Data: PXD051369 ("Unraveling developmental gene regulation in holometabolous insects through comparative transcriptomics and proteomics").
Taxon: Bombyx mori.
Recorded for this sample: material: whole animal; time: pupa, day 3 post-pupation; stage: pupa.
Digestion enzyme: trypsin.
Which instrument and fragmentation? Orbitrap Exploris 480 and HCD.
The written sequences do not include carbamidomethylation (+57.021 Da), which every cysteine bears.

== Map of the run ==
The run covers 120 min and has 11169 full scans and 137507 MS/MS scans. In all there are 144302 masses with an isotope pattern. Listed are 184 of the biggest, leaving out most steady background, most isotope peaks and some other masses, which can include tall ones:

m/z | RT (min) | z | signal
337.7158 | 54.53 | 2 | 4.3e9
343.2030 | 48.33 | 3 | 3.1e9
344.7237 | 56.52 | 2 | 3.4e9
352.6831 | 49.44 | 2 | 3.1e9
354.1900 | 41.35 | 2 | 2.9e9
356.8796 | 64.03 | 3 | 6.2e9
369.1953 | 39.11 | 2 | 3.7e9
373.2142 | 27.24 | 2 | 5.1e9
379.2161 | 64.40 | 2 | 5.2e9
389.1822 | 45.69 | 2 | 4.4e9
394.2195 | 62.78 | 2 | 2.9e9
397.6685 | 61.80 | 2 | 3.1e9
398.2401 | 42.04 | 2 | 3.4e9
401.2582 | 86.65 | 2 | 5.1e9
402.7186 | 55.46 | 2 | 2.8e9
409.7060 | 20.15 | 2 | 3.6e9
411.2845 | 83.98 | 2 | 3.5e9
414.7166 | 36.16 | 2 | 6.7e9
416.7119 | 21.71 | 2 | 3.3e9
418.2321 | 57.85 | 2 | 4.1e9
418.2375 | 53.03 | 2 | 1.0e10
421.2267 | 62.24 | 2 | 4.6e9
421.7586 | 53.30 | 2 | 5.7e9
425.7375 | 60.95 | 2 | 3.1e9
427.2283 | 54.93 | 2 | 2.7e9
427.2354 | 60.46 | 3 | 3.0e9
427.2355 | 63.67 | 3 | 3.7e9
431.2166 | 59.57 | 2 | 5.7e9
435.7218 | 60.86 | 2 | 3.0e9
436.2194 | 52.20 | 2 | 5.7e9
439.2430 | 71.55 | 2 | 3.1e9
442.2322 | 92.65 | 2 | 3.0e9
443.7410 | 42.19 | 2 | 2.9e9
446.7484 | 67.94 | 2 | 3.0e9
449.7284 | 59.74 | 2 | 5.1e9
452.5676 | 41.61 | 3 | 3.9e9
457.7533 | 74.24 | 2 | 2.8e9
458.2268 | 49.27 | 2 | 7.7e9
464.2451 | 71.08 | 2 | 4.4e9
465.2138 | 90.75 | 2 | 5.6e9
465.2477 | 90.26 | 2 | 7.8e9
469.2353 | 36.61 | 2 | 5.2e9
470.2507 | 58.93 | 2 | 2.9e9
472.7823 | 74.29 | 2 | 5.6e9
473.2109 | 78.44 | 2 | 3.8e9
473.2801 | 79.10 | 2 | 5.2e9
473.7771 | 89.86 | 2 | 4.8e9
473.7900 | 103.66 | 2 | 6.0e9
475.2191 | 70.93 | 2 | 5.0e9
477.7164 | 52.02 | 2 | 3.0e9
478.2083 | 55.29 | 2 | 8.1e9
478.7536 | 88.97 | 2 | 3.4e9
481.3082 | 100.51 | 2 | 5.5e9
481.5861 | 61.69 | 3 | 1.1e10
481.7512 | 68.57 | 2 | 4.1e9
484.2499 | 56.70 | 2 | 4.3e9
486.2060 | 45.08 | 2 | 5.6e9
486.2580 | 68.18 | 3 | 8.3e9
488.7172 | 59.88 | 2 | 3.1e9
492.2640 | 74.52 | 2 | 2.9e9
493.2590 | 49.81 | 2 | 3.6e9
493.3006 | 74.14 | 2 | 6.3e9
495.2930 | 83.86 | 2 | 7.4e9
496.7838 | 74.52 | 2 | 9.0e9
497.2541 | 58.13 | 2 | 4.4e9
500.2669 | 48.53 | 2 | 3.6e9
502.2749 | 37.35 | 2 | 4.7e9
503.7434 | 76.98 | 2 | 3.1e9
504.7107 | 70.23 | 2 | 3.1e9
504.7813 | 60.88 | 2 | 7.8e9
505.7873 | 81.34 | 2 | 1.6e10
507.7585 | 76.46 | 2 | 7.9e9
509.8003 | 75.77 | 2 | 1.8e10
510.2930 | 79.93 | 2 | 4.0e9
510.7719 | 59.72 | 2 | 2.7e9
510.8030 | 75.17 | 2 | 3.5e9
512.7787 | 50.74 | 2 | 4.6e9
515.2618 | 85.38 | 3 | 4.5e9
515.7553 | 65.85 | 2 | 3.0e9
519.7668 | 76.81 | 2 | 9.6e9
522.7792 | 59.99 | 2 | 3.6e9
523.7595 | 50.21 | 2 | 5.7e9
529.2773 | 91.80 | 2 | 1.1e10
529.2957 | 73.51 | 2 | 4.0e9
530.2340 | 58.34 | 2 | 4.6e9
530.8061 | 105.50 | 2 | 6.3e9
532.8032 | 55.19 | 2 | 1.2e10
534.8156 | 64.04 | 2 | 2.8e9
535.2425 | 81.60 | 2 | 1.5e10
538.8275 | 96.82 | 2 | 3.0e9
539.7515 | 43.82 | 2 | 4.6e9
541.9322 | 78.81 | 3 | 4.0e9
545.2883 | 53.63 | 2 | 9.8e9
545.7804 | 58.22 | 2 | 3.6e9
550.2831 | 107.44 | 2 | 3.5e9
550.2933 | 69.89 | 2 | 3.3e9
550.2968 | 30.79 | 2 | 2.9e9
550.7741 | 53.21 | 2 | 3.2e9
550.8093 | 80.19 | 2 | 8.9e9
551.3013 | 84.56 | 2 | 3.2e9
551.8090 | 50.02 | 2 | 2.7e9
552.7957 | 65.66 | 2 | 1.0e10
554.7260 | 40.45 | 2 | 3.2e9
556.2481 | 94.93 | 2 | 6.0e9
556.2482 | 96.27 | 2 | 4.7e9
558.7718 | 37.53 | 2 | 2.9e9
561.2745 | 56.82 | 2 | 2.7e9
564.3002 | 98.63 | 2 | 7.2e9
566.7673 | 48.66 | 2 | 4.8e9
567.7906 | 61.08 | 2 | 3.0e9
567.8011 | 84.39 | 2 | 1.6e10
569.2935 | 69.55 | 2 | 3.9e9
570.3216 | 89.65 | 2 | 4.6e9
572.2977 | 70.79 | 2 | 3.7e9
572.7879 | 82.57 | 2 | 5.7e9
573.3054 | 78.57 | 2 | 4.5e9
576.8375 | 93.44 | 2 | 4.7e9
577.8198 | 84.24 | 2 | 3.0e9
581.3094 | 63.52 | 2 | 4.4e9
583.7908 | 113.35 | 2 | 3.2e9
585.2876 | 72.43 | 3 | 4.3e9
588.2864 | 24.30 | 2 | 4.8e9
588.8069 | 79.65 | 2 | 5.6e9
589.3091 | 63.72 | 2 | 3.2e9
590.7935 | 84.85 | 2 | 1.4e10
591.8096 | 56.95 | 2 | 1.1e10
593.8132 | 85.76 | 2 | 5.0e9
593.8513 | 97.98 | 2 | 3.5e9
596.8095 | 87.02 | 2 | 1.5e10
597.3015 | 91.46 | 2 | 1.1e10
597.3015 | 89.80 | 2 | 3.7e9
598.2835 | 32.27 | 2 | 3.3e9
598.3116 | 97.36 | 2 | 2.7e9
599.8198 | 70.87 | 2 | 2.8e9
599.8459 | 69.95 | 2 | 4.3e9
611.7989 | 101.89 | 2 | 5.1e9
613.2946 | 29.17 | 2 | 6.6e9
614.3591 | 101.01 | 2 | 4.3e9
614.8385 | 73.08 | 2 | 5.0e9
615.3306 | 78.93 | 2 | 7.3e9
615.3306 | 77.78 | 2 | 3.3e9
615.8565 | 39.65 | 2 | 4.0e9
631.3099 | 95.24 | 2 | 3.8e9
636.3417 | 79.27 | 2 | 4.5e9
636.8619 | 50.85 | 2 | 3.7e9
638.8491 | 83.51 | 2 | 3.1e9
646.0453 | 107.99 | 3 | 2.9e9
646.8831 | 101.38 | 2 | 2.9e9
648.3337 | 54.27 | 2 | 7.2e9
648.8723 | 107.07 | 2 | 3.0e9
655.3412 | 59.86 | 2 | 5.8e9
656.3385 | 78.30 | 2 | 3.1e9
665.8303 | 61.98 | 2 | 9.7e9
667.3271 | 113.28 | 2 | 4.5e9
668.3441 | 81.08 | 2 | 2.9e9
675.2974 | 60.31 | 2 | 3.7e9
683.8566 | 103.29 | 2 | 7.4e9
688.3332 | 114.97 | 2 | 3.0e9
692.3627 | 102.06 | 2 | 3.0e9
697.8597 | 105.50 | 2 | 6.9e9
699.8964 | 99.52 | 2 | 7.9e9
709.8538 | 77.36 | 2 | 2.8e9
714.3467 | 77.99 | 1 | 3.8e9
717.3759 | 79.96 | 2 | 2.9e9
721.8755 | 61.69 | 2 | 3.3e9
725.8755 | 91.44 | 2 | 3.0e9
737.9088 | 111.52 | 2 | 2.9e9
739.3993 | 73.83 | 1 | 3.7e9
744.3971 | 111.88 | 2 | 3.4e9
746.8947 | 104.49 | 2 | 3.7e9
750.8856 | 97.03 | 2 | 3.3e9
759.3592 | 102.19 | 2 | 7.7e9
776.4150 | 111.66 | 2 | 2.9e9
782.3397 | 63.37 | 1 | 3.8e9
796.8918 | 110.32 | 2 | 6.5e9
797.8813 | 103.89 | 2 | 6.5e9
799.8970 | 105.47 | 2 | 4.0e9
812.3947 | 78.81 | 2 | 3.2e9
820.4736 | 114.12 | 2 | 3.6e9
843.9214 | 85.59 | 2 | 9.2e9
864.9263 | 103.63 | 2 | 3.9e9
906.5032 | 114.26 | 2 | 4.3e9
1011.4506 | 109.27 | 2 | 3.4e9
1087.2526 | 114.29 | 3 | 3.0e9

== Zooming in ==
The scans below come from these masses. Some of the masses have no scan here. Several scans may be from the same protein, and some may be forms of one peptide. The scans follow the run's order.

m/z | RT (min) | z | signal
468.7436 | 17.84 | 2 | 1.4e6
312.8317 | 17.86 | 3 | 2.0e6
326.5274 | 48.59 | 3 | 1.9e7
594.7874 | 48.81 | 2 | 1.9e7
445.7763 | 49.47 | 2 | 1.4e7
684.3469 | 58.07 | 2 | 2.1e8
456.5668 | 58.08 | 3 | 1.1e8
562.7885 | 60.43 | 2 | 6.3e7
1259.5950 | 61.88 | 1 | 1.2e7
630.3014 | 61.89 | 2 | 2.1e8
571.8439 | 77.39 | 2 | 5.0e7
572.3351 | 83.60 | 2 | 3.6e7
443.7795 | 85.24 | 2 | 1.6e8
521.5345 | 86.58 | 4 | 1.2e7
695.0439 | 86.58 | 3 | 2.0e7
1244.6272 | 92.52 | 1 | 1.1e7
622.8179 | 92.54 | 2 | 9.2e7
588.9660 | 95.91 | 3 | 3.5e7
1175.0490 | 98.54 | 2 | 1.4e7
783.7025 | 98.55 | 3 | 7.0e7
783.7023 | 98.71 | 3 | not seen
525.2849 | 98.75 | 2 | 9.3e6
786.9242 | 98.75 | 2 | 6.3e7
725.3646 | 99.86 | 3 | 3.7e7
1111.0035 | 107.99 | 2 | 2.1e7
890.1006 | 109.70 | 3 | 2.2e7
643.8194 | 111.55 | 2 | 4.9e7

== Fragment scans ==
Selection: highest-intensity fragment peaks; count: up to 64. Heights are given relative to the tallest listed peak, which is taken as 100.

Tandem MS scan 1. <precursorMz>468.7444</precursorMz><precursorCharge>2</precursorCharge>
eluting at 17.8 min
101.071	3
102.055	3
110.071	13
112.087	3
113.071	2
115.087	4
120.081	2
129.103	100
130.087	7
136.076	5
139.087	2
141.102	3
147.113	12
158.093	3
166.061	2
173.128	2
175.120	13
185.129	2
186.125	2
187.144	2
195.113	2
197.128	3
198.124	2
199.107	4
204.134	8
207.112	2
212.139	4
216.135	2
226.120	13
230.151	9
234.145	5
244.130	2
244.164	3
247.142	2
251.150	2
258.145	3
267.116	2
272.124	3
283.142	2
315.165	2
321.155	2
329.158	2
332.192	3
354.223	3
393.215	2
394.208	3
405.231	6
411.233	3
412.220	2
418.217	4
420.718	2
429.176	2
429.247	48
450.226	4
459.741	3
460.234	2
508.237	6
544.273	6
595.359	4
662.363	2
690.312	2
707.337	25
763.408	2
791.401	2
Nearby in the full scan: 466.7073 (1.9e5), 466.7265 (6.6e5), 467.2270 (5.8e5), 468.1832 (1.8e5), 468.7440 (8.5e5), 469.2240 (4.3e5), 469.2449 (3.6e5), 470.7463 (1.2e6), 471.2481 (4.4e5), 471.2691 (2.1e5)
Sequence: TKYDPQGK (confident, 99%)
Source protein: Chemosensory protein 7 (CSP11, Q3LB95)
Annotated peaks: 101.071 -> imm Q, 129.103 -> y1-H2O, 130.087 -> y1-NH3, 136.076 -> imm Y, 147.113 -> y1, 186.125 -> y2-H2O, 204.134 -> y2, 212.139 -> b2-H2O, 230.151 -> b2, 283.142 -> internal PQG, 315.165 -> y3-NH3, 332.192 -> y3, 393.215 -> b3, 411.233 -> y4-H2O, 412.220 -> y4-NH3, 418.217 -> y7++, 429.247 -> y4, 459.741 -> prec-H2O++, 460.234 -> prec-NH3++, 508.237 -> b4, 544.273 -> y5, 690.312 -> y6-NH3, 707.337 -> y6

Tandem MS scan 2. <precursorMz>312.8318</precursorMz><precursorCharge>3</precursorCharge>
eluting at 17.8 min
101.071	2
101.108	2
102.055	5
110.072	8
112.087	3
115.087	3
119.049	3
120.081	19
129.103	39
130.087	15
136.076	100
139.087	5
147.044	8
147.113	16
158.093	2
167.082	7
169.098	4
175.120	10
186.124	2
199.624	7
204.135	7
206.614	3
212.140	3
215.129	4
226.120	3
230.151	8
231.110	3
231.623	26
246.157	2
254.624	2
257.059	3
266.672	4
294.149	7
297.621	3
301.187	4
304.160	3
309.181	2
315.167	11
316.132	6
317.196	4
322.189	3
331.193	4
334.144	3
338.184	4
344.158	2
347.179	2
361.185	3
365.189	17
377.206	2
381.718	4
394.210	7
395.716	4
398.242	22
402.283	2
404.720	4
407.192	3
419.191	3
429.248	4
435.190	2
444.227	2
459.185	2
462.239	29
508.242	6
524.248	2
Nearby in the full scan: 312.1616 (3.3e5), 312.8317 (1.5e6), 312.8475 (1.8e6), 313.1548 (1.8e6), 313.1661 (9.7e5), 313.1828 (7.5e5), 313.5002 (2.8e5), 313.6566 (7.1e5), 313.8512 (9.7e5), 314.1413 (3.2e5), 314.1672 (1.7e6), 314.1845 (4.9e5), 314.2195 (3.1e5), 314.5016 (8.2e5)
Same neutral mass as scan 1, at another charge and at about the same time. Shared peaks include that scan's b2, b4, y1, y2 and y4.
Sequence: TKYDPQGK (probable, 90%)
Source protein: Chemosensory protein 7 (CSP11, Q3LB95)
Annotated peaks: 101.071 -> imm Q, 101.108 -> imm K, 129.103 -> y1-H2O, 130.087 -> y1-NH3, 136.076 -> imm Y, 147.113 -> y1, 186.124 -> y2-H2O, 204.135 -> y2, 206.614 -> y4-NH3++, 212.140 -> b2-H2O, 215.129 -> y4++, 230.151 -> b2, 254.624 -> b4++, 294.149 -> b5-H2O++, 315.167 -> y3-NH3, 407.192 -> internal KYD, 429.248 -> y4, 508.242 -> b4

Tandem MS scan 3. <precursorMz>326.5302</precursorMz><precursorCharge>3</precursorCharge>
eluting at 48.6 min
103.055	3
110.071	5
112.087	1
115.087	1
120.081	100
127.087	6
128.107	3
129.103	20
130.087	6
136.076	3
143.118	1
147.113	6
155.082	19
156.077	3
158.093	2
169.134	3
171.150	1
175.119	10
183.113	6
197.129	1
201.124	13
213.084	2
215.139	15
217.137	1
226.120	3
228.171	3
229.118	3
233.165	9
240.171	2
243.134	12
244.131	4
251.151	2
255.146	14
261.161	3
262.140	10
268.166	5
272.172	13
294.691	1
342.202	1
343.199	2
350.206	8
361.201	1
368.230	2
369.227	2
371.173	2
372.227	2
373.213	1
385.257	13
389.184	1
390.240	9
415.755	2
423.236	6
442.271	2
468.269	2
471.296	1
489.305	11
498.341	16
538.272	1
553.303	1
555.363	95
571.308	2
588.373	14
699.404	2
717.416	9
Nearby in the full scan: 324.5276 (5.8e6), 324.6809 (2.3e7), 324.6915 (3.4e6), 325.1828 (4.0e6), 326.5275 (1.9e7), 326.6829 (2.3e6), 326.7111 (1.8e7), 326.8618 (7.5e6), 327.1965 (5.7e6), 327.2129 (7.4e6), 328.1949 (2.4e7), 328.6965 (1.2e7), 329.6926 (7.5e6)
Sequence: FLEVVKDK (probable, 90%)
Source protein: Chemosensory protein 7 (CSP11, Q3LB95)
Annotated peaks: 120.081 -> imm F, 129.103 -> y1-H2O, 130.087 -> y1-NH3, 147.113 -> y1, 233.165 -> a2, 244.131 -> y2-H2O, 261.161 -> b2, 262.140 -> y2, 294.691 -> y5++, 342.202 -> internal LEV, 343.199 -> internal VKD, 350.206 -> b6-NH3++, 372.227 -> y3-H2O, 373.213 -> y3-NH3, 390.240 -> y3, 415.755 -> y7++, 442.271 -> internal VVKD, 471.296 -> y4-H2O, 489.305 -> y4, 588.373 -> y5, 699.404 -> b6-NH3, 717.416 -> y6

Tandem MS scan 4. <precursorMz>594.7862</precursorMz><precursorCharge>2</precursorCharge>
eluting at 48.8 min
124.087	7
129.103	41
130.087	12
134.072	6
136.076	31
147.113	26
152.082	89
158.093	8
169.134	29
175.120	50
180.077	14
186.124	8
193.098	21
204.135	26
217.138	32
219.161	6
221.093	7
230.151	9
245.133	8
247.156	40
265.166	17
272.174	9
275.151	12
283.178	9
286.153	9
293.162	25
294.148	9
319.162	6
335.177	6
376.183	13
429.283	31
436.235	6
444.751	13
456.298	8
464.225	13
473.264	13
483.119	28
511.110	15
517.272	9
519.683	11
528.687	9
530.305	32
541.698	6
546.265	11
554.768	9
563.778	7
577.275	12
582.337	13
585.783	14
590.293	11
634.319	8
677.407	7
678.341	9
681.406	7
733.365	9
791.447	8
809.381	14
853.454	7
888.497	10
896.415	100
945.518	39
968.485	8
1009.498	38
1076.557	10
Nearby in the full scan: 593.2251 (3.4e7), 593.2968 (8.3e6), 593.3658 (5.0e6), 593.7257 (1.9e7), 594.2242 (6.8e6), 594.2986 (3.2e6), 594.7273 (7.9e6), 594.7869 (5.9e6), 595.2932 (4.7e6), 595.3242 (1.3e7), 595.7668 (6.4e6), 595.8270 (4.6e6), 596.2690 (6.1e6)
Sequence: KGDEGVGGGGGGGGK (likely, 65%)
Source protein: non-specific serine/threonine protein kinase (A0A8R2GBL7), if the peptide is right
Annotated peaks: 129.103 -> y1-H2O, 130.087 -> y1-NH3, 147.113 -> y1, 186.124 -> b2, 204.135 -> y2, 546.265 -> y8, 585.783 -> prec-H2O++
Likely interfering peptide: IMGPNFTPGKK (2+), giving 245.133 -> b2, 429.283 -> y4, 888.497 -> y8, 945.518 -> y9, 1076.557 -> y10

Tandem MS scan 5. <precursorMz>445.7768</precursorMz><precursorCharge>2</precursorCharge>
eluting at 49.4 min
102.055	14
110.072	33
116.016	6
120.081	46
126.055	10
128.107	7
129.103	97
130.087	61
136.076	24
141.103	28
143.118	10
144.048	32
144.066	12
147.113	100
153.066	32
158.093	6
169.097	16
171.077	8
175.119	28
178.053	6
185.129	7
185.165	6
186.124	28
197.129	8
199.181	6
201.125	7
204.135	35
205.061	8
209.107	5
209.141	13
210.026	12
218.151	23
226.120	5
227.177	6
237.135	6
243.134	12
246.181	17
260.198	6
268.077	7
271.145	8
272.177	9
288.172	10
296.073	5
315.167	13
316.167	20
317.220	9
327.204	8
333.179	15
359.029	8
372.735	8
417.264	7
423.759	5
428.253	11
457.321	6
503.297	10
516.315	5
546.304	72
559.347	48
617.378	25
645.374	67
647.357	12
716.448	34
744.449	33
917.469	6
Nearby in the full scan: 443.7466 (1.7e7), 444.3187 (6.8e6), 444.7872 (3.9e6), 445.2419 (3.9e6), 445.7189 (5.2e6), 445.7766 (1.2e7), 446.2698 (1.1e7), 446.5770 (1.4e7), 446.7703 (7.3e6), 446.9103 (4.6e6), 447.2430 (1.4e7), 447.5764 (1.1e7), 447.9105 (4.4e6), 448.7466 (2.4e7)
Sequence: RFLEVVK (probable, 90%)
Source protein: Chemosensory protein 7 (CSP11, Q3LB95)
Annotated peaks: 102.055 -> imm E, 120.081 -> imm F, 129.103 -> y1-H2O, 130.087 -> y1-NH3, 147.113 -> y1, 246.181 -> y2, 417.264 -> b3, 546.304 -> b4, 617.378 -> a5, 645.374 -> b5, 716.448 -> a6, 744.449 -> b6

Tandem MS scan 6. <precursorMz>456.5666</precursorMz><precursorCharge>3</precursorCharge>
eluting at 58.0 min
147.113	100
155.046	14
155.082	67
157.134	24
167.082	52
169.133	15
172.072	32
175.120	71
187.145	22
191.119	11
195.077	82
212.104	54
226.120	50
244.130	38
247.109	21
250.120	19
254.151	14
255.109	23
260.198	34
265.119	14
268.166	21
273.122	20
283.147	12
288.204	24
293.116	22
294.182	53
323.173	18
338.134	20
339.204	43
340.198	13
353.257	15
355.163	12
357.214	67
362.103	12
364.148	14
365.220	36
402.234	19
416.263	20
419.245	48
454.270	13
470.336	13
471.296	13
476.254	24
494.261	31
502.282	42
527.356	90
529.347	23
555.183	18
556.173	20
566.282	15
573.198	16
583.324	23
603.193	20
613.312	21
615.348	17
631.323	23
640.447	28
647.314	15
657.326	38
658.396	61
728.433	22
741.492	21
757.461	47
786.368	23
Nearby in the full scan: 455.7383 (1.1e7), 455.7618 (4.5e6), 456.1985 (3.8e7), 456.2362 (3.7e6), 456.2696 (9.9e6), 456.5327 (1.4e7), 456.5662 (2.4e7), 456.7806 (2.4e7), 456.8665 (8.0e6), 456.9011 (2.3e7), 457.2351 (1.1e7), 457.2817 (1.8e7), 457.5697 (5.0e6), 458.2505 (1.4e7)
Sequence: DKLPQEYEAFK (confident, 99%)
Source protein: Chemosensory protein 7 (CSP11, Q3LB95)
Annotated peaks: 147.113 -> y1, 226.120 -> b2-H2O, 244.130 -> b2, 294.182 -> y2, 339.204 -> b3-H2O, 355.163 -> internal PQE, 357.214 -> b3, 365.220 -> y3, 454.270 -> b4, 476.254 -> y4-H2O, 494.261 -> y4, 657.326 -> y5, 786.368 -> y6

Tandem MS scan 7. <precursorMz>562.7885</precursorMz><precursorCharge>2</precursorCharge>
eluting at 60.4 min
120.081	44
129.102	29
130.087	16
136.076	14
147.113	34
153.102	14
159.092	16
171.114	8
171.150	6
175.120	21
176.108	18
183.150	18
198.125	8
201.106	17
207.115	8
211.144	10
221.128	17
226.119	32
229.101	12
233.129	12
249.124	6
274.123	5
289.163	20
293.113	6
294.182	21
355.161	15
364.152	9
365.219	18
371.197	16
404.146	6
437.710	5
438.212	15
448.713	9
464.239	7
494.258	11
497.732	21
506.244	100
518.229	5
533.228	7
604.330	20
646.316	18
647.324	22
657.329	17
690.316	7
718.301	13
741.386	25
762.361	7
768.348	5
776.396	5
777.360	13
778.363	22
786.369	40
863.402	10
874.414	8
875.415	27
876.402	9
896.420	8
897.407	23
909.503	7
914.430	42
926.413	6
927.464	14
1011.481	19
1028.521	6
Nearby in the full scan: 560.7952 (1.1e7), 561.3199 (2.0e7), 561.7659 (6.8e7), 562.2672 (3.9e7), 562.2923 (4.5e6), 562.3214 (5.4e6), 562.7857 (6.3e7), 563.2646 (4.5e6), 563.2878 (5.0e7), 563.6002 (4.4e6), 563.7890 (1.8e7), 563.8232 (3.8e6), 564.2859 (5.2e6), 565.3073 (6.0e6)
Against scan 6, the neutral mass is about 243.12 Da lighter. The peaks in common include that scan's y1, y2, y3, y4, y5 and y6.
Sequence: LPQEYEAFK (confident, 99%)
Source protein: Chemosensory protein 7 (CSP11, Q3LB95)
Annotated peaks: 120.081 -> imm F, 129.102 -> y1-H2O, 130.087 -> y1-NH3, 136.076 -> imm Y, 147.113 -> y1, 183.150 -> a2, 198.125 -> internal PQ-CO, 211.144 -> b2, 226.119 -> internal PQ, 293.113 -> internal EY, 294.182 -> y2, 355.161 -> internal PQE, 364.152 -> internal YEA, 365.219 -> y3, 448.713 -> y7-H2O++, 494.258 -> y4, 497.732 -> y8-NH3++, 506.244 -> y8++, 518.229 -> internal PQEY, 657.329 -> y5, 718.301 -> internal PQEYEA, 786.369 -> y6, 896.420 -> y7-H2O, 897.407 -> y7-NH3, 914.430 -> y7, 1011.481 -> y8

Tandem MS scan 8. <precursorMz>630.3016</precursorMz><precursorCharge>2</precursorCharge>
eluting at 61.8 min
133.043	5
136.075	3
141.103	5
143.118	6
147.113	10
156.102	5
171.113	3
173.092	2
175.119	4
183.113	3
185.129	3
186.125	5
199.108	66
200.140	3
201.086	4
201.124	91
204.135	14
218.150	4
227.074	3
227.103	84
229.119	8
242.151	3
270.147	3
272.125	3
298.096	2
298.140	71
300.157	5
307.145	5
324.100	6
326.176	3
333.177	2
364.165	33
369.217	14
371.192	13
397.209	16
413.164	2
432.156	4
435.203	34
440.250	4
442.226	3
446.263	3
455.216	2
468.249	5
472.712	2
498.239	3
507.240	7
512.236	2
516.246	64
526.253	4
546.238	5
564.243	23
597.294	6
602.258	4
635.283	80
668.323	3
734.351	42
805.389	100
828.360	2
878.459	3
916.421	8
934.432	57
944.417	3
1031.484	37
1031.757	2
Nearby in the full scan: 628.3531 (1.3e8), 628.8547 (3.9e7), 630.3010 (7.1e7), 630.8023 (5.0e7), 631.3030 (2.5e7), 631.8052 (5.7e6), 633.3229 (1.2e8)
Sequence: DIPEAVAEACGK (confident, 99%)
Source protein: Chemosensory protein 7 (CSP11, Q3LB95)
Annotated peaks: 133.043 -> imm C(cam), 143.118 -> internal AV-CO, 147.113 -> y1, 171.113 -> internal AV, 173.092 -> internal EA-CO, 186.125 -> y2-H2O, 199.108 -> internal PE-CO, 201.086 -> internal EA, 201.124 -> a2, 204.135 -> y2, 227.103 -> internal PE, 229.119 -> b2, 242.151 -> internal AVA, 272.125 -> internal AEA, 298.140 -> internal PEA, 300.157 -> internal EAV, 364.165 -> y3, 371.192 -> internal EAVA, 397.209 -> internal PEAV, 432.156 -> internal AEAC, 435.203 -> y4, 455.216 -> b4, 468.249 -> internal PEAVA, 507.240 -> y10-H2O++, 516.246 -> y10++, 526.253 -> b5, 546.238 -> y5-H2O, 564.243 -> y5, 635.283 -> y6, 734.351 -> y7, 805.389 -> y8, 916.421 -> y9-H2O, 934.432 -> y9, 1031.484 -> y10

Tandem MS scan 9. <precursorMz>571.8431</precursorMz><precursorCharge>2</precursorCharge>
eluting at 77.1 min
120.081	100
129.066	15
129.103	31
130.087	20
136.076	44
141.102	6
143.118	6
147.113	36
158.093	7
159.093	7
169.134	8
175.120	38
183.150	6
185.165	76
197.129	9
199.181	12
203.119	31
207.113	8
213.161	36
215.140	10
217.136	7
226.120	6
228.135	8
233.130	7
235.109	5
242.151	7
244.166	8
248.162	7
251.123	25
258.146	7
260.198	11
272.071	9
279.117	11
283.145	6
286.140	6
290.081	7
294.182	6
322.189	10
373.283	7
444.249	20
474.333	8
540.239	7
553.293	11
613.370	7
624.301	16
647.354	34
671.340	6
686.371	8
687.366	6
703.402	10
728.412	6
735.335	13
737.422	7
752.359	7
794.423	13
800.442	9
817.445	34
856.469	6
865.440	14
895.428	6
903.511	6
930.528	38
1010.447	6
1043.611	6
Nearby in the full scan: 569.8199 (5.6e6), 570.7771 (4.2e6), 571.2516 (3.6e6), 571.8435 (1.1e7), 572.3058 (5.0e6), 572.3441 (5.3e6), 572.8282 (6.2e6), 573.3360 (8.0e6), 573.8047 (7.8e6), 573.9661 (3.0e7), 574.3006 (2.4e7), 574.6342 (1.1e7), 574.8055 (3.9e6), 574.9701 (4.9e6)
Sequence: VLLNNDTLLK (confident, 99%)
Source protein: F-actin-capping protein subunit alpha (101738938, A0A8R2ALE2)
Annotated peaks: 129.103 -> y1-H2O, 130.087 -> y1-NH3, 147.113 -> y1, 185.165 -> a2, 213.161 -> b2, 260.198 -> y2, 373.283 -> y3, 474.333 -> y4, 686.371 -> y6-NH3, 703.402 -> y6, 817.445 -> y7, 930.528 -> y8, 1043.611 -> y9

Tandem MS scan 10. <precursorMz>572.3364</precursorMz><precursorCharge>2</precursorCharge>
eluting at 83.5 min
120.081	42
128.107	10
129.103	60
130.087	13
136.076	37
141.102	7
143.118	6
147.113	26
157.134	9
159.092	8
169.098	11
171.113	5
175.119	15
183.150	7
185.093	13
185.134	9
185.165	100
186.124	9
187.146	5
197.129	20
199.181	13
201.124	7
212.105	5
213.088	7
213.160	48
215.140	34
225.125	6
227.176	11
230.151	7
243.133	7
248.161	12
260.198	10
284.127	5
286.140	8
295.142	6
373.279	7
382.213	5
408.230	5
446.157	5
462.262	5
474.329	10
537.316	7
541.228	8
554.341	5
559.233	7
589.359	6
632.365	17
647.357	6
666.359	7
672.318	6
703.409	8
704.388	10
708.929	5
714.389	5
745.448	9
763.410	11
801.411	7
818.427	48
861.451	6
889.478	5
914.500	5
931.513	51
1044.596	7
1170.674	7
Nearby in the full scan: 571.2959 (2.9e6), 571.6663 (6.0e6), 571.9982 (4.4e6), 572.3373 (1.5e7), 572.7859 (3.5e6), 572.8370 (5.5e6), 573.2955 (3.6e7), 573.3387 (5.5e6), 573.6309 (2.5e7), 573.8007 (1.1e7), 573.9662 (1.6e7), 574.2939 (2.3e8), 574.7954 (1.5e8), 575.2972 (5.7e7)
Relative to scan 9, this peptide measures about 0.99 Da heavier. Recurring here: scan 9's b2, y1, y2, y3 and y4. Moved by the same mass: scan 9's y6 to 704.388, y7 to 818.427, y8 to 931.513, y9 to 1044.596.
Sequence: VLLNN(deam)DTLLK (likely, 80%); alternatively VLLN(deam)NDTLLK (unlikely, 20%)
The doubt is over which residue is modified.
Source protein: F-actin-capping protein subunit alpha (101738938, A0A8R2ALE2)
Annotated peaks under the best match: 129.103 -> y1-H2O, 130.087 -> y1-NH3, 147.113 -> y1, 185.165 -> a2, 213.160 -> b2, 260.198 -> y2, 373.279 -> y3, 474.329 -> y4, 589.359 -> y5, 704.388 -> y6, 818.427 -> y7, 931.513 -> y8, 1044.596 -> y9

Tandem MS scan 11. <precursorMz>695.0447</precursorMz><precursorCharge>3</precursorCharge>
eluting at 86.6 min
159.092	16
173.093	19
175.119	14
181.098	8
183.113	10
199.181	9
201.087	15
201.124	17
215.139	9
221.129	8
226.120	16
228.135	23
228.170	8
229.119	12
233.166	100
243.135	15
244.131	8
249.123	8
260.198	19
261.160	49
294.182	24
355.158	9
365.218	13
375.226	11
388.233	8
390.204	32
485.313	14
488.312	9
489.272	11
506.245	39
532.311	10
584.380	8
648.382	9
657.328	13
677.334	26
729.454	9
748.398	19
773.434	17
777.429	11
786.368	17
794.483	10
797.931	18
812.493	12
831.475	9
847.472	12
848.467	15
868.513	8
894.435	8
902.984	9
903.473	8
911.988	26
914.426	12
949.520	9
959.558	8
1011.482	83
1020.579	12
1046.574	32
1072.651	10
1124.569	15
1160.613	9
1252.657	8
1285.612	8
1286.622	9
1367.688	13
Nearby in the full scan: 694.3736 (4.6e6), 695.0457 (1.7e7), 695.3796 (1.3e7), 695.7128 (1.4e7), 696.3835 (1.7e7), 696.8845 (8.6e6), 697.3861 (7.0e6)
Against scan 6, the neutral mass is about 715.43 Da heavier. Shared peaks include scan 6's y2, y3, y5 and y6. Shifted by that mass: that scan's b2 to 959.558 (b8 here), b3 to 1072.651 (b9 here).
Sequence: FLEVVKDKLPQEYEAFK (confident, 99%)
Source protein: Chemosensory protein 7 (CSP11, Q3LB95)
Annotated peaks: 173.093 -> internal EA-CO, 183.113 -> y3++, 201.087 -> internal EA, 201.124 -> internal EV-CO, 215.139 -> internal LE-CO, 226.120 -> internal PQ, 228.170 -> internal VK, 229.119 -> internal EV, 233.166 -> a2, 243.135 -> internal LE, 244.131 -> internal KD, 261.160 -> b2, 294.182 -> y2, 365.218 -> y3, 390.204 -> b3, 485.313 -> internal KDKL, 489.272 -> b4, 506.245 -> y8++, 657.328 -> y5, 748.398 -> y12++, 786.368 -> y6, 797.931 -> y13++, 847.472 -> y14++, 902.984 -> y15-H2O++, 903.473 -> y15-NH3++, 911.988 -> y15++, 914.426 -> y7, 959.558 -> b8, 1011.482 -> y8, 1072.651 -> b9, 1124.569 -> y9, 1252.657 -> y10, 1367.688 -> y11
Likely interfering peptide: INNPTAEFLGVGR (2+), giving 175.119 -> y1, 228.135 -> b2, 388.233 -> y4, 648.382 -> y6, 777.429 -> y7, 848.467 -> y8, 949.520 -> y9, 1046.574 -> y10, 1160.613 -> y11

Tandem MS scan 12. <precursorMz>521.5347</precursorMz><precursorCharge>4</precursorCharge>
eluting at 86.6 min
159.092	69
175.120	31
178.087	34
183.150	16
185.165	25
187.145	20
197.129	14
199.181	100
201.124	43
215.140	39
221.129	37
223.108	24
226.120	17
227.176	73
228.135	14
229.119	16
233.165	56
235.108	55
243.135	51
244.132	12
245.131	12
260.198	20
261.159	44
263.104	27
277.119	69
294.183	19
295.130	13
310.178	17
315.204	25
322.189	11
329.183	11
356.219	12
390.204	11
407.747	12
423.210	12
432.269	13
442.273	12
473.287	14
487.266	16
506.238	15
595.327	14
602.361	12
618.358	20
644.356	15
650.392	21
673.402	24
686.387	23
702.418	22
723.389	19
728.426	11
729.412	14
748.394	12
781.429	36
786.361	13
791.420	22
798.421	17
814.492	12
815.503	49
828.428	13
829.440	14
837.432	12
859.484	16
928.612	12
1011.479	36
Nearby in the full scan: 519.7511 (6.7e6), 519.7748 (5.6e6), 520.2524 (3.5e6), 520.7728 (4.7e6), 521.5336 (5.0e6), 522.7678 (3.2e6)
The same neutral mass as scan 11, at another charge and at about the same time. Shared peaks include scan 11's b2, b3, y2, y6, y8, y8++ and y12++.
Sequence: FLEVVKDKLPQEYEAFK (probable, 90%)
Source protein: Chemosensory protein 7 (CSP11, Q3LB95)
Annotated peaks: 233.165 -> a2, 261.159 -> b2, 294.183 -> y2, 390.204 -> b3, 506.238 -> y8++, 748.394 -> y12++, 786.361 -> y6, 1011.479 -> y8

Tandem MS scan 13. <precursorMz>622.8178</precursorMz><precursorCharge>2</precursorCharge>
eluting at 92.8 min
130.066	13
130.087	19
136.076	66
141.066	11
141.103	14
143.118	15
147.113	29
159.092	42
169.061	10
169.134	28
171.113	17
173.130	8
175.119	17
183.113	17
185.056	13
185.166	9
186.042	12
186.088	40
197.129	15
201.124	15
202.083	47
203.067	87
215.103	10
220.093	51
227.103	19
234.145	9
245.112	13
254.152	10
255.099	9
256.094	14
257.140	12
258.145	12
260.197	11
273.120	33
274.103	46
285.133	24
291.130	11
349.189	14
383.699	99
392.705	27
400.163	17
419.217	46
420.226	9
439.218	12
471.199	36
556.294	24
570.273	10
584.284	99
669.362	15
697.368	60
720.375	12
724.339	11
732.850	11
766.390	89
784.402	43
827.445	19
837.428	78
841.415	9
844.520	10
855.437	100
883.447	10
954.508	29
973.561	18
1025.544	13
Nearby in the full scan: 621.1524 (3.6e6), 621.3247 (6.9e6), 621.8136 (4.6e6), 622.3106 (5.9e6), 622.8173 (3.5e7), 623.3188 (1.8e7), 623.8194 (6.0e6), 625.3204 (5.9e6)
Sequence: HFDALLSAVANS (confident, 99%)
Source protein: Chemosensory protein 7 (CSP11, Q3LB95)
Annotated peaks: 143.118 -> internal AV-CO, 171.113 -> internal AV, 173.130 -> internal LS-CO, 183.113 -> internal LS-H2O, 186.088 -> internal AN, 201.124 -> internal LS, 202.083 -> y2-H2O, 203.067 -> y2-NH3, 220.093 -> y2, 257.140 -> a2, 258.145 -> internal SAV, 273.120 -> y3-H2O, 274.103 -> y3-NH3, 285.133 -> b2, 291.130 -> y3, 349.189 -> b6++, 383.699 -> b7-H2O++, 392.705 -> b7++, 400.163 -> b3, 419.217 -> b8-H2O++, 471.199 -> b4, 584.284 -> b5, 697.368 -> b6, 766.390 -> b7-H2O, 784.402 -> b7, 827.445 -> a8, 837.428 -> b8-H2O, 855.437 -> b8, 954.508 -> b9, 1025.544 -> b10

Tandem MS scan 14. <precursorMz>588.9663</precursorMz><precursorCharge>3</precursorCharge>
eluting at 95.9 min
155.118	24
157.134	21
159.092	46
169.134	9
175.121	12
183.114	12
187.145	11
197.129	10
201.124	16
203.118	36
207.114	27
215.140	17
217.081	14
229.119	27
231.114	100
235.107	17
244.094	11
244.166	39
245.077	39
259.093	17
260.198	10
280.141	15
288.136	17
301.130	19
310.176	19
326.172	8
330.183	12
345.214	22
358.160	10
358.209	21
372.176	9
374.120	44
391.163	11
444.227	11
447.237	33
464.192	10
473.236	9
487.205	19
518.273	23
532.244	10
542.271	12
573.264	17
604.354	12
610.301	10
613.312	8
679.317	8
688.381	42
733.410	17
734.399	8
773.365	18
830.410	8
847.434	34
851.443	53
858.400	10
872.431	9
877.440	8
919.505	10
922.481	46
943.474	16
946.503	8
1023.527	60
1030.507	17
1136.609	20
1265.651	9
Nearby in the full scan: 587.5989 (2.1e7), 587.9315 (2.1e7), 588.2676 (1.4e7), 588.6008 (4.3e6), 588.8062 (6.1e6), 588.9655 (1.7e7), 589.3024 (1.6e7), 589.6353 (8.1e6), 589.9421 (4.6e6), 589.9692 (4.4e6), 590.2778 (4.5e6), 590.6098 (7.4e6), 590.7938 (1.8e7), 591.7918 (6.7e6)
Sequence: AALDEELTAYVAAHYK (confident, 99%)
Source protein: F-actin-capping protein subunit alpha (101738938, A0A8R2ALE2)
Annotated peaks: 280.141 -> internal AAH, 310.176 -> y2, 358.160 -> internal LDE, 372.176 -> internal EEL, 374.120 -> internal DEE, 447.237 -> y3, 487.205 -> internal LDEE, 518.273 -> y4, 688.381 -> y6, 847.434 -> y15++, 851.443 -> y7, 922.481 -> y8, 1023.527 -> y9, 1136.609 -> y10, 1265.651 -> y11

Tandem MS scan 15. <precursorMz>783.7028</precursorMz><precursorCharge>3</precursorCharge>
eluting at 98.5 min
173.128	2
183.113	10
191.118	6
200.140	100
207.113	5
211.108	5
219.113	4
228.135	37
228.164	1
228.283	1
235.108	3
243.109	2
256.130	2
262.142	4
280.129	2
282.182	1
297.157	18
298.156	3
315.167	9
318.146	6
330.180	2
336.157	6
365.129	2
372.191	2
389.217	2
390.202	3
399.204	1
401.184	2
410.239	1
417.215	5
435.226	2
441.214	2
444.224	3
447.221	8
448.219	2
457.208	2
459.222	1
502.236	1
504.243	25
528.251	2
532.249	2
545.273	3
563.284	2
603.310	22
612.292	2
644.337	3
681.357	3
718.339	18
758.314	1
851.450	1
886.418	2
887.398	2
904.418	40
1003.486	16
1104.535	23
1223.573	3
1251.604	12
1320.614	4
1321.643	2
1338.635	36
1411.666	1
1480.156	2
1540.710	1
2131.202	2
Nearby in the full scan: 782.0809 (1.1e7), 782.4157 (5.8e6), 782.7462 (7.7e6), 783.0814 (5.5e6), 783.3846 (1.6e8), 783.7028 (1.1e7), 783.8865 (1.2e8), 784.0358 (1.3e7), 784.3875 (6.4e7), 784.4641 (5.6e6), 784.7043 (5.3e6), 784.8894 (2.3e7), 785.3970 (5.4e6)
Sequence: AFIGCFLETSPCDAVSGDFKK (probable, 90%)
Source protein: Chemosensory protein 7 (CSP11, Q3LB95)
Annotated peaks: 191.118 -> a2, 219.113 -> b2, 389.217 -> b4, 612.292 -> y11++, 681.357 -> y6, 851.450 -> y8, 1223.573 -> b11, 1411.666 -> y13, 1540.710 -> y14
Likely interfering peptide: NISFTVWDVGGQDK (2+), giving 228.135 -> b2, 262.142 -> y2, 315.167 -> b3, 447.221 -> y4, 504.243 -> y5, 563.284 -> b5, 603.310 -> y6, 718.339 -> y7, 904.418 -> y8, 1003.486 -> y9, 1104.535 -> y10, 1251.604 -> y11, 1338.635 -> y12

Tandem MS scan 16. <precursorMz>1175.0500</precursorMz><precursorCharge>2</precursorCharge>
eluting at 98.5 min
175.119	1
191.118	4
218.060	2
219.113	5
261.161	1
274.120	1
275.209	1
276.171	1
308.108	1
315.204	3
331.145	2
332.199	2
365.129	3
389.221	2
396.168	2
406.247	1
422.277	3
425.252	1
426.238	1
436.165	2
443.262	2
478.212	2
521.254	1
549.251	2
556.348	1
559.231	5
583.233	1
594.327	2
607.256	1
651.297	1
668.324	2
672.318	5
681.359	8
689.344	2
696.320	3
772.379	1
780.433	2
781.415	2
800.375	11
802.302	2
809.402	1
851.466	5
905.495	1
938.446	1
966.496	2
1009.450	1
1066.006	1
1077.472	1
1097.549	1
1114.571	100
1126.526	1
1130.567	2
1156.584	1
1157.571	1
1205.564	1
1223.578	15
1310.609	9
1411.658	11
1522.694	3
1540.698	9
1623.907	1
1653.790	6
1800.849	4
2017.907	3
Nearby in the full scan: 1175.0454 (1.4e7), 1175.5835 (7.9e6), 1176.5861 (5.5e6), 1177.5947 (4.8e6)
The same neutral mass as scan 15, in a different charge state and at about the same time. Shared peaks include that scan's b2, b4, b11, y6, y8, y13 and y14.
Sequence: AFIGCFLETSPCDAVSGDFKK (confident, 99%)
Source protein: Chemosensory protein 7 (CSP11, Q3LB95)
Annotated peaks: 191.118 -> a2, 219.113 -> b2, 275.209 -> y2, 331.145 -> internal IGC, 332.199 -> b3, 365.129 -> internal GCF, 389.221 -> b4, 422.277 -> y3, 478.212 -> internal FIGC, 521.254 -> a5, 549.251 -> b5, 594.327 -> y5, 668.324 -> a6, 681.359 -> y6, 696.320 -> b6, 780.433 -> y7, 781.415 -> a7, 809.402 -> b7, 851.466 -> y8, 938.446 -> b8, 966.496 -> y9, 1009.450 -> y18++, 1066.006 -> y19++, 1126.526 -> b10, 1205.564 -> b11-H2O, 1223.578 -> b11, 1310.609 -> y12, 1411.658 -> y13, 1522.694 -> y14-H2O, 1540.698 -> y14, 1653.790 -> y15, 1800.849 -> y16, 2017.907 -> y18

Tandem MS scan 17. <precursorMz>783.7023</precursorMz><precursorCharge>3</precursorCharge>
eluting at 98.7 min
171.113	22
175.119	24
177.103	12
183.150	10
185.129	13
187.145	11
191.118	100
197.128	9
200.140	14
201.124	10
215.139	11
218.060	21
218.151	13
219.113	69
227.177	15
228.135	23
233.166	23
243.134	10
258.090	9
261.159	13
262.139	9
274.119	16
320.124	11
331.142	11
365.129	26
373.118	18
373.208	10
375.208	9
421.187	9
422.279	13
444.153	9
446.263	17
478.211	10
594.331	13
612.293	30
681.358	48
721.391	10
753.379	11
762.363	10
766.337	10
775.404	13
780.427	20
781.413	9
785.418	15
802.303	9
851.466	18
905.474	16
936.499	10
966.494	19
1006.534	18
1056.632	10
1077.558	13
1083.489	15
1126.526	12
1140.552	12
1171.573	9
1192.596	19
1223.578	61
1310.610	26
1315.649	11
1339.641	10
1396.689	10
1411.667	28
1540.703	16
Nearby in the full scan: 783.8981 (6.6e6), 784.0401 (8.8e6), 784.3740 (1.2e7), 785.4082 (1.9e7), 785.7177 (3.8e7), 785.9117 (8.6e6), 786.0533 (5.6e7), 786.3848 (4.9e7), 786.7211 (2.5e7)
The same neutral mass as scan 16, at another charge and at about the same time. Shared peaks include that scan's y5, y6, y7, y8, y9, y12, y13 and y14.
Sequence: AFIGCFLETSPCDAVSGDFKK (confident, 99%)
Source protein: Chemosensory protein 7 (CSP11, Q3LB95)
Annotated peaks: 171.113 -> internal IG, 191.118 -> a2, 215.139 -> internal LE-CO, 218.060 -> internal GC, 219.113 -> b2, 233.166 -> internal FI-CO, 243.134 -> internal LE, 258.090 -> internal PC, 261.159 -> internal FI, 320.124 -> internal GDF, 365.129 -> internal GCF, 373.118 -> internal PCD, 422.279 -> y3, 444.153 -> internal PCDA, 478.211 -> internal FIGC, 594.331 -> y5, 612.293 -> y11++, 681.358 -> y6, 780.427 -> y7, 851.466 -> y8, 966.494 -> y9, 1126.526 -> b10, 1223.578 -> b11, 1310.610 -> y12, 1411.667 -> y13, 1540.703 -> y14

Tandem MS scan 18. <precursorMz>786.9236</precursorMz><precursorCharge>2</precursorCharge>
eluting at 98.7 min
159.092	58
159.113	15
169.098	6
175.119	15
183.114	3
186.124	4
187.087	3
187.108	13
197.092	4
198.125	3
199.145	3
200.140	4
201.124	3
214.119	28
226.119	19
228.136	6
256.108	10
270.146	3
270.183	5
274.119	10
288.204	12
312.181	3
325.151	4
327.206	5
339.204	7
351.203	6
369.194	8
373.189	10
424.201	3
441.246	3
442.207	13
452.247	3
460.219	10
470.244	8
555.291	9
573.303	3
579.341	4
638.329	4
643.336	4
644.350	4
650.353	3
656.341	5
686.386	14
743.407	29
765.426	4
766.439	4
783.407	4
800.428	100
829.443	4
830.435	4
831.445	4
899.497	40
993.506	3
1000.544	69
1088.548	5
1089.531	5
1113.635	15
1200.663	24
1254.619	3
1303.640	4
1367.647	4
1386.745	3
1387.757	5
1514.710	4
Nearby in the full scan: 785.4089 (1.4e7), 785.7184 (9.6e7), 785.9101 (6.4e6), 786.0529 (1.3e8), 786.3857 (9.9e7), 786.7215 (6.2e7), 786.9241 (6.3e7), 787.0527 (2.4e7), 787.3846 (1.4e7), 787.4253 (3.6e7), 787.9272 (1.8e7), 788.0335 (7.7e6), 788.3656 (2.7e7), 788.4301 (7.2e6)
Sequence: SVWSLTVGGPATELR (confident, 99%)
Source protein: F-actin-capping protein subunit alpha (101738938, A0A8R2ALE2)
Annotated peaks: 159.092 -> imm W, 159.113 -> a2, 169.098 -> b2-H2O, 175.119 -> y1, 183.114 -> internal SL-H2O, 187.108 -> b2, 201.124 -> internal SL, 214.119 -> internal VGG, 226.119 -> internal GPA, 256.108 -> internal WS-H2O, 270.146 -> internal PAT, 274.119 -> internal WS, 288.204 -> y2, 373.189 -> b3, 441.246 -> y9-H2O++, 442.207 -> b4-H2O, 460.219 -> b4, 555.291 -> b5-H2O, 573.303 -> b5, 656.341 -> b6-H2O, 686.386 -> y6, 743.407 -> y7, 783.407 -> y8-NH3, 800.428 -> y8, 830.435 -> b8, 899.497 -> y9, 1000.544 -> y10, 1113.635 -> y11, 1200.663 -> y12, 1386.745 -> y13, 1387.757 -> y13 iso1

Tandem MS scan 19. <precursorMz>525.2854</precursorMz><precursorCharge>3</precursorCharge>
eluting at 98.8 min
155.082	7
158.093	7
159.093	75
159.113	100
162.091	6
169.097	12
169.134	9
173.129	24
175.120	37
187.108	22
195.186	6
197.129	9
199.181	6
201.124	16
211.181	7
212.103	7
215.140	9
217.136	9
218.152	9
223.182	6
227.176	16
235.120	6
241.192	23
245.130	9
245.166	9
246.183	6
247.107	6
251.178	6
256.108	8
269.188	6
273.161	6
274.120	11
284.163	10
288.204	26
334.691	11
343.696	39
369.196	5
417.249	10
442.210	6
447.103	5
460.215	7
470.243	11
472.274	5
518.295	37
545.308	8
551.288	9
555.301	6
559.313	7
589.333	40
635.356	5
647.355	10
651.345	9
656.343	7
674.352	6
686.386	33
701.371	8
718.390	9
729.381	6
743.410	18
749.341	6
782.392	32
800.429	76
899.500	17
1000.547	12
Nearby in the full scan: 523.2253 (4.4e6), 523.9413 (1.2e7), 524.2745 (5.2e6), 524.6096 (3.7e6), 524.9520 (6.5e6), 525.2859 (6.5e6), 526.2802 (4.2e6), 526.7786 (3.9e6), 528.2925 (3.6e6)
Sequence: SVWSLTVGGPATELR via the M+1 peak (confident, 99%)
Source protein: F-actin-capping protein subunit alpha (101738938, A0A8R2ALE2)
Annotated peaks: 155.082 -> internal GP, 158.093 -> y1-NH3, 159.093 -> imm W, 159.113 -> a2, 169.097 -> b2-H2O, 173.129 -> internal SL-CO, 175.120 -> y1, 187.108 -> b2, 197.129 -> internal LT-H2O, 201.124 -> internal SL, 212.103 -> internal GGP, 215.140 -> internal LT, 256.108 -> internal WS-H2O, 274.120 -> internal WS, 288.204 -> y2, 334.691 -> y6-H2O++, 343.696 -> y6++, 417.249 -> y3, 442.210 -> b4-H2O, 518.295 -> y4, 589.333 -> y5, 656.343 -> b6-H2O, 674.352 -> b6, 686.386 -> y6, 743.410 -> y7, 800.429 -> y8, 899.500 -> y9, 1000.547 -> y10

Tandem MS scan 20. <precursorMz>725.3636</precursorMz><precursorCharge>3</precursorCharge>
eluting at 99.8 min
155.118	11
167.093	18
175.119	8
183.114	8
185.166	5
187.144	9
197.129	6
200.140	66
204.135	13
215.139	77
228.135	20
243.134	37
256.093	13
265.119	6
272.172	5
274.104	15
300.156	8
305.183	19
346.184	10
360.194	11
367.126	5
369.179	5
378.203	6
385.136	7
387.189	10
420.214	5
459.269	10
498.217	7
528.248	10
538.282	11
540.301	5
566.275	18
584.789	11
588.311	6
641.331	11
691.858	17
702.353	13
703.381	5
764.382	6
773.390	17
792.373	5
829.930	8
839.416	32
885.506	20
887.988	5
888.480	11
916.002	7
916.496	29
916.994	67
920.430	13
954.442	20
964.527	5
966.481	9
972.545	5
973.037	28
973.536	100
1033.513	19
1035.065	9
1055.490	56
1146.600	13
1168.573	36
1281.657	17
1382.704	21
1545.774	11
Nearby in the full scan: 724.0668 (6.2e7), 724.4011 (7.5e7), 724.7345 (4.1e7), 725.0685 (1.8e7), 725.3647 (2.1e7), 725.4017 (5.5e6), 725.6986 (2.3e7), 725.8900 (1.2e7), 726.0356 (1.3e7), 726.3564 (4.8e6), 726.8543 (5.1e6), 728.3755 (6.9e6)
Sequence: LEGSELYTLITDHNELGGGR (confident, 99%)
Source protein: F-actin-capping protein subunit alpha (101738938, A0A8R2ALE2)
Annotated peaks: 175.119 -> y1, 215.139 -> a2, 228.135 -> internal LGG, 243.134 -> b2, 256.093 -> internal EGS-H2O, 265.119 -> internal YT, 274.104 -> internal EGS, 300.156 -> b3, 346.184 -> y4, 360.194 -> internal LYT-H2O, 369.179 -> b4-H2O, 378.203 -> internal LYT, 387.189 -> b4, 420.214 -> y8++, 459.269 -> y5, 498.217 -> b5-H2O, 528.248 -> y10++, 584.789 -> y11++, 588.311 -> y6, 641.331 -> y12++, 691.858 -> y13++, 702.353 -> y7, 764.382 -> y14-H2O++, 773.390 -> y14++, 792.373 -> b7, 829.930 -> y15++, 839.416 -> y8, 954.442 -> y9, 966.481 -> y18++, 1055.490 -> y10, 1168.573 -> y11, 1281.657 -> y12, 1382.704 -> y13, 1545.774 -> y14

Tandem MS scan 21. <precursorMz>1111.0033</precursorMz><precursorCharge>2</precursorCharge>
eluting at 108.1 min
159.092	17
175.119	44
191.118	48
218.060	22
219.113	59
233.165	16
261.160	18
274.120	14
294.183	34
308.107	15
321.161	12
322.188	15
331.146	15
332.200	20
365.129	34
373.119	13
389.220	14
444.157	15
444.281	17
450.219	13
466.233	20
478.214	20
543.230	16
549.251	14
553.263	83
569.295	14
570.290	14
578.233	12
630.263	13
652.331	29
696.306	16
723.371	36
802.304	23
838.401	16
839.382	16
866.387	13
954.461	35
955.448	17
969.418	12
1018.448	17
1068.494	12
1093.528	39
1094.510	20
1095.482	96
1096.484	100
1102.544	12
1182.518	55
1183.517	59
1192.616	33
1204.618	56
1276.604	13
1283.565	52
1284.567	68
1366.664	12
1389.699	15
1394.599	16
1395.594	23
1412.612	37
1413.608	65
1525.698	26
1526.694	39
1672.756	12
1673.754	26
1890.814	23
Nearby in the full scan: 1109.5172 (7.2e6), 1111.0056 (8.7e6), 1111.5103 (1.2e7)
Against scan 17, this peptide measures about 128.09 Da lighter. Recurring here: that scan's b2. Shifted by that mass: scan 17's y3 to 294.183 (y2 here), y5 to 466.233 (y4 here), y6 to 553.263 (y5 here), y7 to 652.331 (y6 here), y8 to 723.371 (y7 here).
Sequence: AFIGCFLETSPCDAVSGDFK (confident, 99%)
Source protein: Chemosensory protein 7 (CSP11, Q3LB95)
Annotated peaks: 191.118 -> a2, 219.113 -> b2, 294.183 -> y2, 331.146 -> internal IGC, 332.200 -> b3, 365.129 -> internal GCF, 373.119 -> internal PCD, 389.220 -> b4, 444.157 -> internal PCDA, 466.233 -> y4, 478.214 -> internal FIGC, 543.230 -> internal PCDAV, 549.251 -> b5, 553.263 -> y5, 630.263 -> internal PCDAVS, 652.331 -> y6, 723.371 -> y7, 838.401 -> y8, 1095.482 -> y10, 1096.484 -> y10 iso1, 1182.518 -> y11, 1183.517 -> y11 iso1, 1283.565 -> y12, 1284.567 -> y12 iso1, 1394.599 -> y13-H2O, 1395.594 -> y13-NH3, 1412.612 -> y13, 1525.698 -> y14, 1526.694 -> y14 iso1, 1672.756 -> y15

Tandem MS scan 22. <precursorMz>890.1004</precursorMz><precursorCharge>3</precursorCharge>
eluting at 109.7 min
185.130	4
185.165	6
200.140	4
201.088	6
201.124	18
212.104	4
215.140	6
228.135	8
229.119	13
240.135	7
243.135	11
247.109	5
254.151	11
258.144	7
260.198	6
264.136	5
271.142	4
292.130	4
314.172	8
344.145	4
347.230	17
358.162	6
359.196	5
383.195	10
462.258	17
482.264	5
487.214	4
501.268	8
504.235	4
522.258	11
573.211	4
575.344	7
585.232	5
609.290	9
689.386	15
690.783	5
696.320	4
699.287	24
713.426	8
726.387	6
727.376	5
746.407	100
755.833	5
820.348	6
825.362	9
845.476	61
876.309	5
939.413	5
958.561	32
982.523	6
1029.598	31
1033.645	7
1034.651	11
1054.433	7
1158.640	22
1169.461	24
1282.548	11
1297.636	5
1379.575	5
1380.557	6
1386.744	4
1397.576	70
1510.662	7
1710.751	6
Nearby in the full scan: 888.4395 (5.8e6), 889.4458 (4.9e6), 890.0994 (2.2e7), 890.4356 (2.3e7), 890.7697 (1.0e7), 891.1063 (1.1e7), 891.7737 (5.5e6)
Sequence: KETYSSENDDLDIEALVGNIDSLK (confident, 99%)
Source protein: Chemosensory protein 7 (CSP11, Q3LB95)
Annotated peaks: 185.130 -> internal AL, 200.140 -> internal NI-CO, 201.088 -> internal EA, 201.124 -> internal SL, 215.140 -> internal IE-CO, 228.135 -> internal NI, 229.119 -> internal DL, 240.135 -> b2-H2O, 243.135 -> internal IE, 258.144 -> b2, 260.198 -> y2, 271.142 -> internal VGN, 314.172 -> internal IEA, 344.145 -> internal DDL, 347.230 -> y3, 358.162 -> internal DIE, 359.196 -> b3, 462.258 -> y4, 522.258 -> b4, 575.344 -> y5, 585.232 -> b10++, 609.290 -> b5, 689.386 -> y6, 690.783 -> b12-NH3++, 696.320 -> b6, 699.287 -> b12++, 746.407 -> y7, 755.833 -> b13++, 820.348 -> b14++, 825.362 -> b7, 845.476 -> y8, 939.413 -> b8, 958.561 -> y9, 1029.598 -> y10, 1054.433 -> b9, 1158.640 -> y11, 1169.461 -> b10, 1282.548 -> b11, 1379.575 -> b12-H2O, 1380.557 -> b12-NH3, 1386.744 -> y13, 1397.576 -> b12, 1510.662 -> b13, 1710.751 -> b15

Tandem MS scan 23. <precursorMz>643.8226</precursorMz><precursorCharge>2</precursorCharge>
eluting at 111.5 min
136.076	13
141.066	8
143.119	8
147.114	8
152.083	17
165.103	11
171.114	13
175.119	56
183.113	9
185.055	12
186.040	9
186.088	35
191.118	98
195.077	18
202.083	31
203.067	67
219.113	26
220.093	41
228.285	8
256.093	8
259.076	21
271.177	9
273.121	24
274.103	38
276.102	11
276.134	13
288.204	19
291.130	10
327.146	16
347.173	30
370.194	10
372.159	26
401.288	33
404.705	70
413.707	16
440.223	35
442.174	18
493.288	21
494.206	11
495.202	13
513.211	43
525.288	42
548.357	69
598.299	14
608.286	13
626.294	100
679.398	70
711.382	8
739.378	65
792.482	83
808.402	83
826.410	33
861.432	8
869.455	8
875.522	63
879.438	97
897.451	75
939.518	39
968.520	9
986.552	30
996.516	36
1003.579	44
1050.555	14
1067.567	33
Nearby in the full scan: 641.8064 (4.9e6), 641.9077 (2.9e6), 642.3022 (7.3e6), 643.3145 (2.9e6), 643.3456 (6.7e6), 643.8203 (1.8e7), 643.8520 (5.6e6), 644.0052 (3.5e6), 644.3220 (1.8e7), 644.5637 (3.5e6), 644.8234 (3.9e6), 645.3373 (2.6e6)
Relative to scan 13, this peptide measures about 42.01 Da heavier. The peaks in common include that scan's y2 and y3. Moved by the same mass: scan 13's b2 to 327.146, b3 to 442.174, b4 to 513.211, b5 to 626.294, b6 to 739.378.
Sequence: (ac)-HFDALLSAVANS (likely, 80%)
Source protein: Chemosensory protein 7 (CSP11, Q3LB95), if the peptide is right
Annotated peaks: 143.119 -> internal AV-CO, 152.083 -> a1, 171.114 -> internal AV, 186.088 -> internal AN, 202.083 -> y2-H2O, 203.067 -> y2-NH3, 220.093 -> y2, 273.121 -> y3-H2O, 274.103 -> y3-NH3, 291.130 -> y3, 327.146 -> b2, 370.194 -> b6++, 404.705 -> b7-H2O++, 413.707 -> b7++, 440.223 -> b8-H2O++, 442.174 -> b3, 495.202 -> b4-H2O, 513.211 -> b4, 598.299 -> a5, 608.286 -> b5-H2O, 626.294 -> b5, 711.382 -> a6, 739.378 -> b6, 808.402 -> b7-H2O, 826.410 -> b7, 869.455 -> a8, 879.438 -> b8-H2O, 897.451 -> b8, 968.520 -> a9, 996.516 -> b9

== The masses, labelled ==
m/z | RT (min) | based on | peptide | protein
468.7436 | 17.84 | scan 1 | TKYDPQGK | CSP11
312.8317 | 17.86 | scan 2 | TKYDPQGK | CSP11
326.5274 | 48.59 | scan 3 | FLEVVKDK | CSP11
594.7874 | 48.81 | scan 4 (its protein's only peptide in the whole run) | KGDEGVGGGGGGGGK (uncertain) | non-specific serine/threonine protein kinase (A0A8R2GBL7), if the peptide is right (rests on one peptide)
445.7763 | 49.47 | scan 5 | RFLEVVK | CSP11
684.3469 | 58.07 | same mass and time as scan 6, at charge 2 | DKLPQEYEAFK | CSP11
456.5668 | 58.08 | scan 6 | DKLPQEYEAFK | CSP11
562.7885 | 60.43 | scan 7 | LPQEYEAFK | CSP11
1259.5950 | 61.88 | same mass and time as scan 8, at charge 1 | DIPEAVAEACGK | CSP11
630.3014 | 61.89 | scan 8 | DIPEAVAEACGK | CSP11
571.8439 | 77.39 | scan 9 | VLLNNDTLLK | F-actin-capping protein subunit alpha (A0A8R2ALE2)
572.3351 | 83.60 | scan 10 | VLLNN(deam)DTLLK (site uncertain) | F-actin-capping protein subunit alpha (A0A8R2ALE2)
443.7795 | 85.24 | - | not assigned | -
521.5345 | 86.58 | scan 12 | FLEVVKDKLPQEYEAFK | CSP11
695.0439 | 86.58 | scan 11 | FLEVVKDKLPQEYEAFK | CSP11
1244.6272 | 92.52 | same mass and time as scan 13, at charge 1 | HFDALLSAVANS | CSP11
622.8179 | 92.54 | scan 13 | HFDALLSAVANS | CSP11
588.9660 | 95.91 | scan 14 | AALDEELTAYVAAHYK | F-actin-capping protein subunit alpha (A0A8R2ALE2)
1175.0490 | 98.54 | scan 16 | AFIGCFLETSPCDAVSGDFKK | CSP11
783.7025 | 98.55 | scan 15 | AFIGCFLETSPCDAVSGDFKK | CSP11
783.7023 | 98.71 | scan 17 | AFIGCFLETSPCDAVSGDFKK | CSP11
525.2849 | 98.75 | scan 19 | SVWSLTVGGPATELR via the M+1 peak | F-actin-capping protein subunit alpha (A0A8R2ALE2)
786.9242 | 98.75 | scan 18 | SVWSLTVGGPATELR | F-actin-capping protein subunit alpha (A0A8R2ALE2)
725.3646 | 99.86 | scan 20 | LEGSELYTLITDHNELGGGR | F-actin-capping protein subunit alpha (A0A8R2ALE2)
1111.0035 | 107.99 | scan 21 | AFIGCFLETSPCDAVSGDFK | CSP11
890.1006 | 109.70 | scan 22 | KETYSSENDDLDIEALVGNIDSLK | CSP11
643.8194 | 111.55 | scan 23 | (ac)-HFDALLSAVANS (uncertain) | CSP11, if the peptide is right

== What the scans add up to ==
- Scans 1, 2, 3, 5, 6, 7, 8, 11, 12, 13, 15, 16, 17, 21 and 22: 11 peptides of Chemosensory protein 7 (CSP11, Q3LB95). These scans cover residues 18-74 and 85-122 of its 122 residues. Scan 23 may belong here too.
- Scans 9, 10, 14, 18, 19 and 20: 4 peptides of F-actin-capping protein subunit alpha (101738938, A0A8R2ALE2). These scans cover residues 39-48, 68-87, 123-138 and 177-191 of its 288 residues.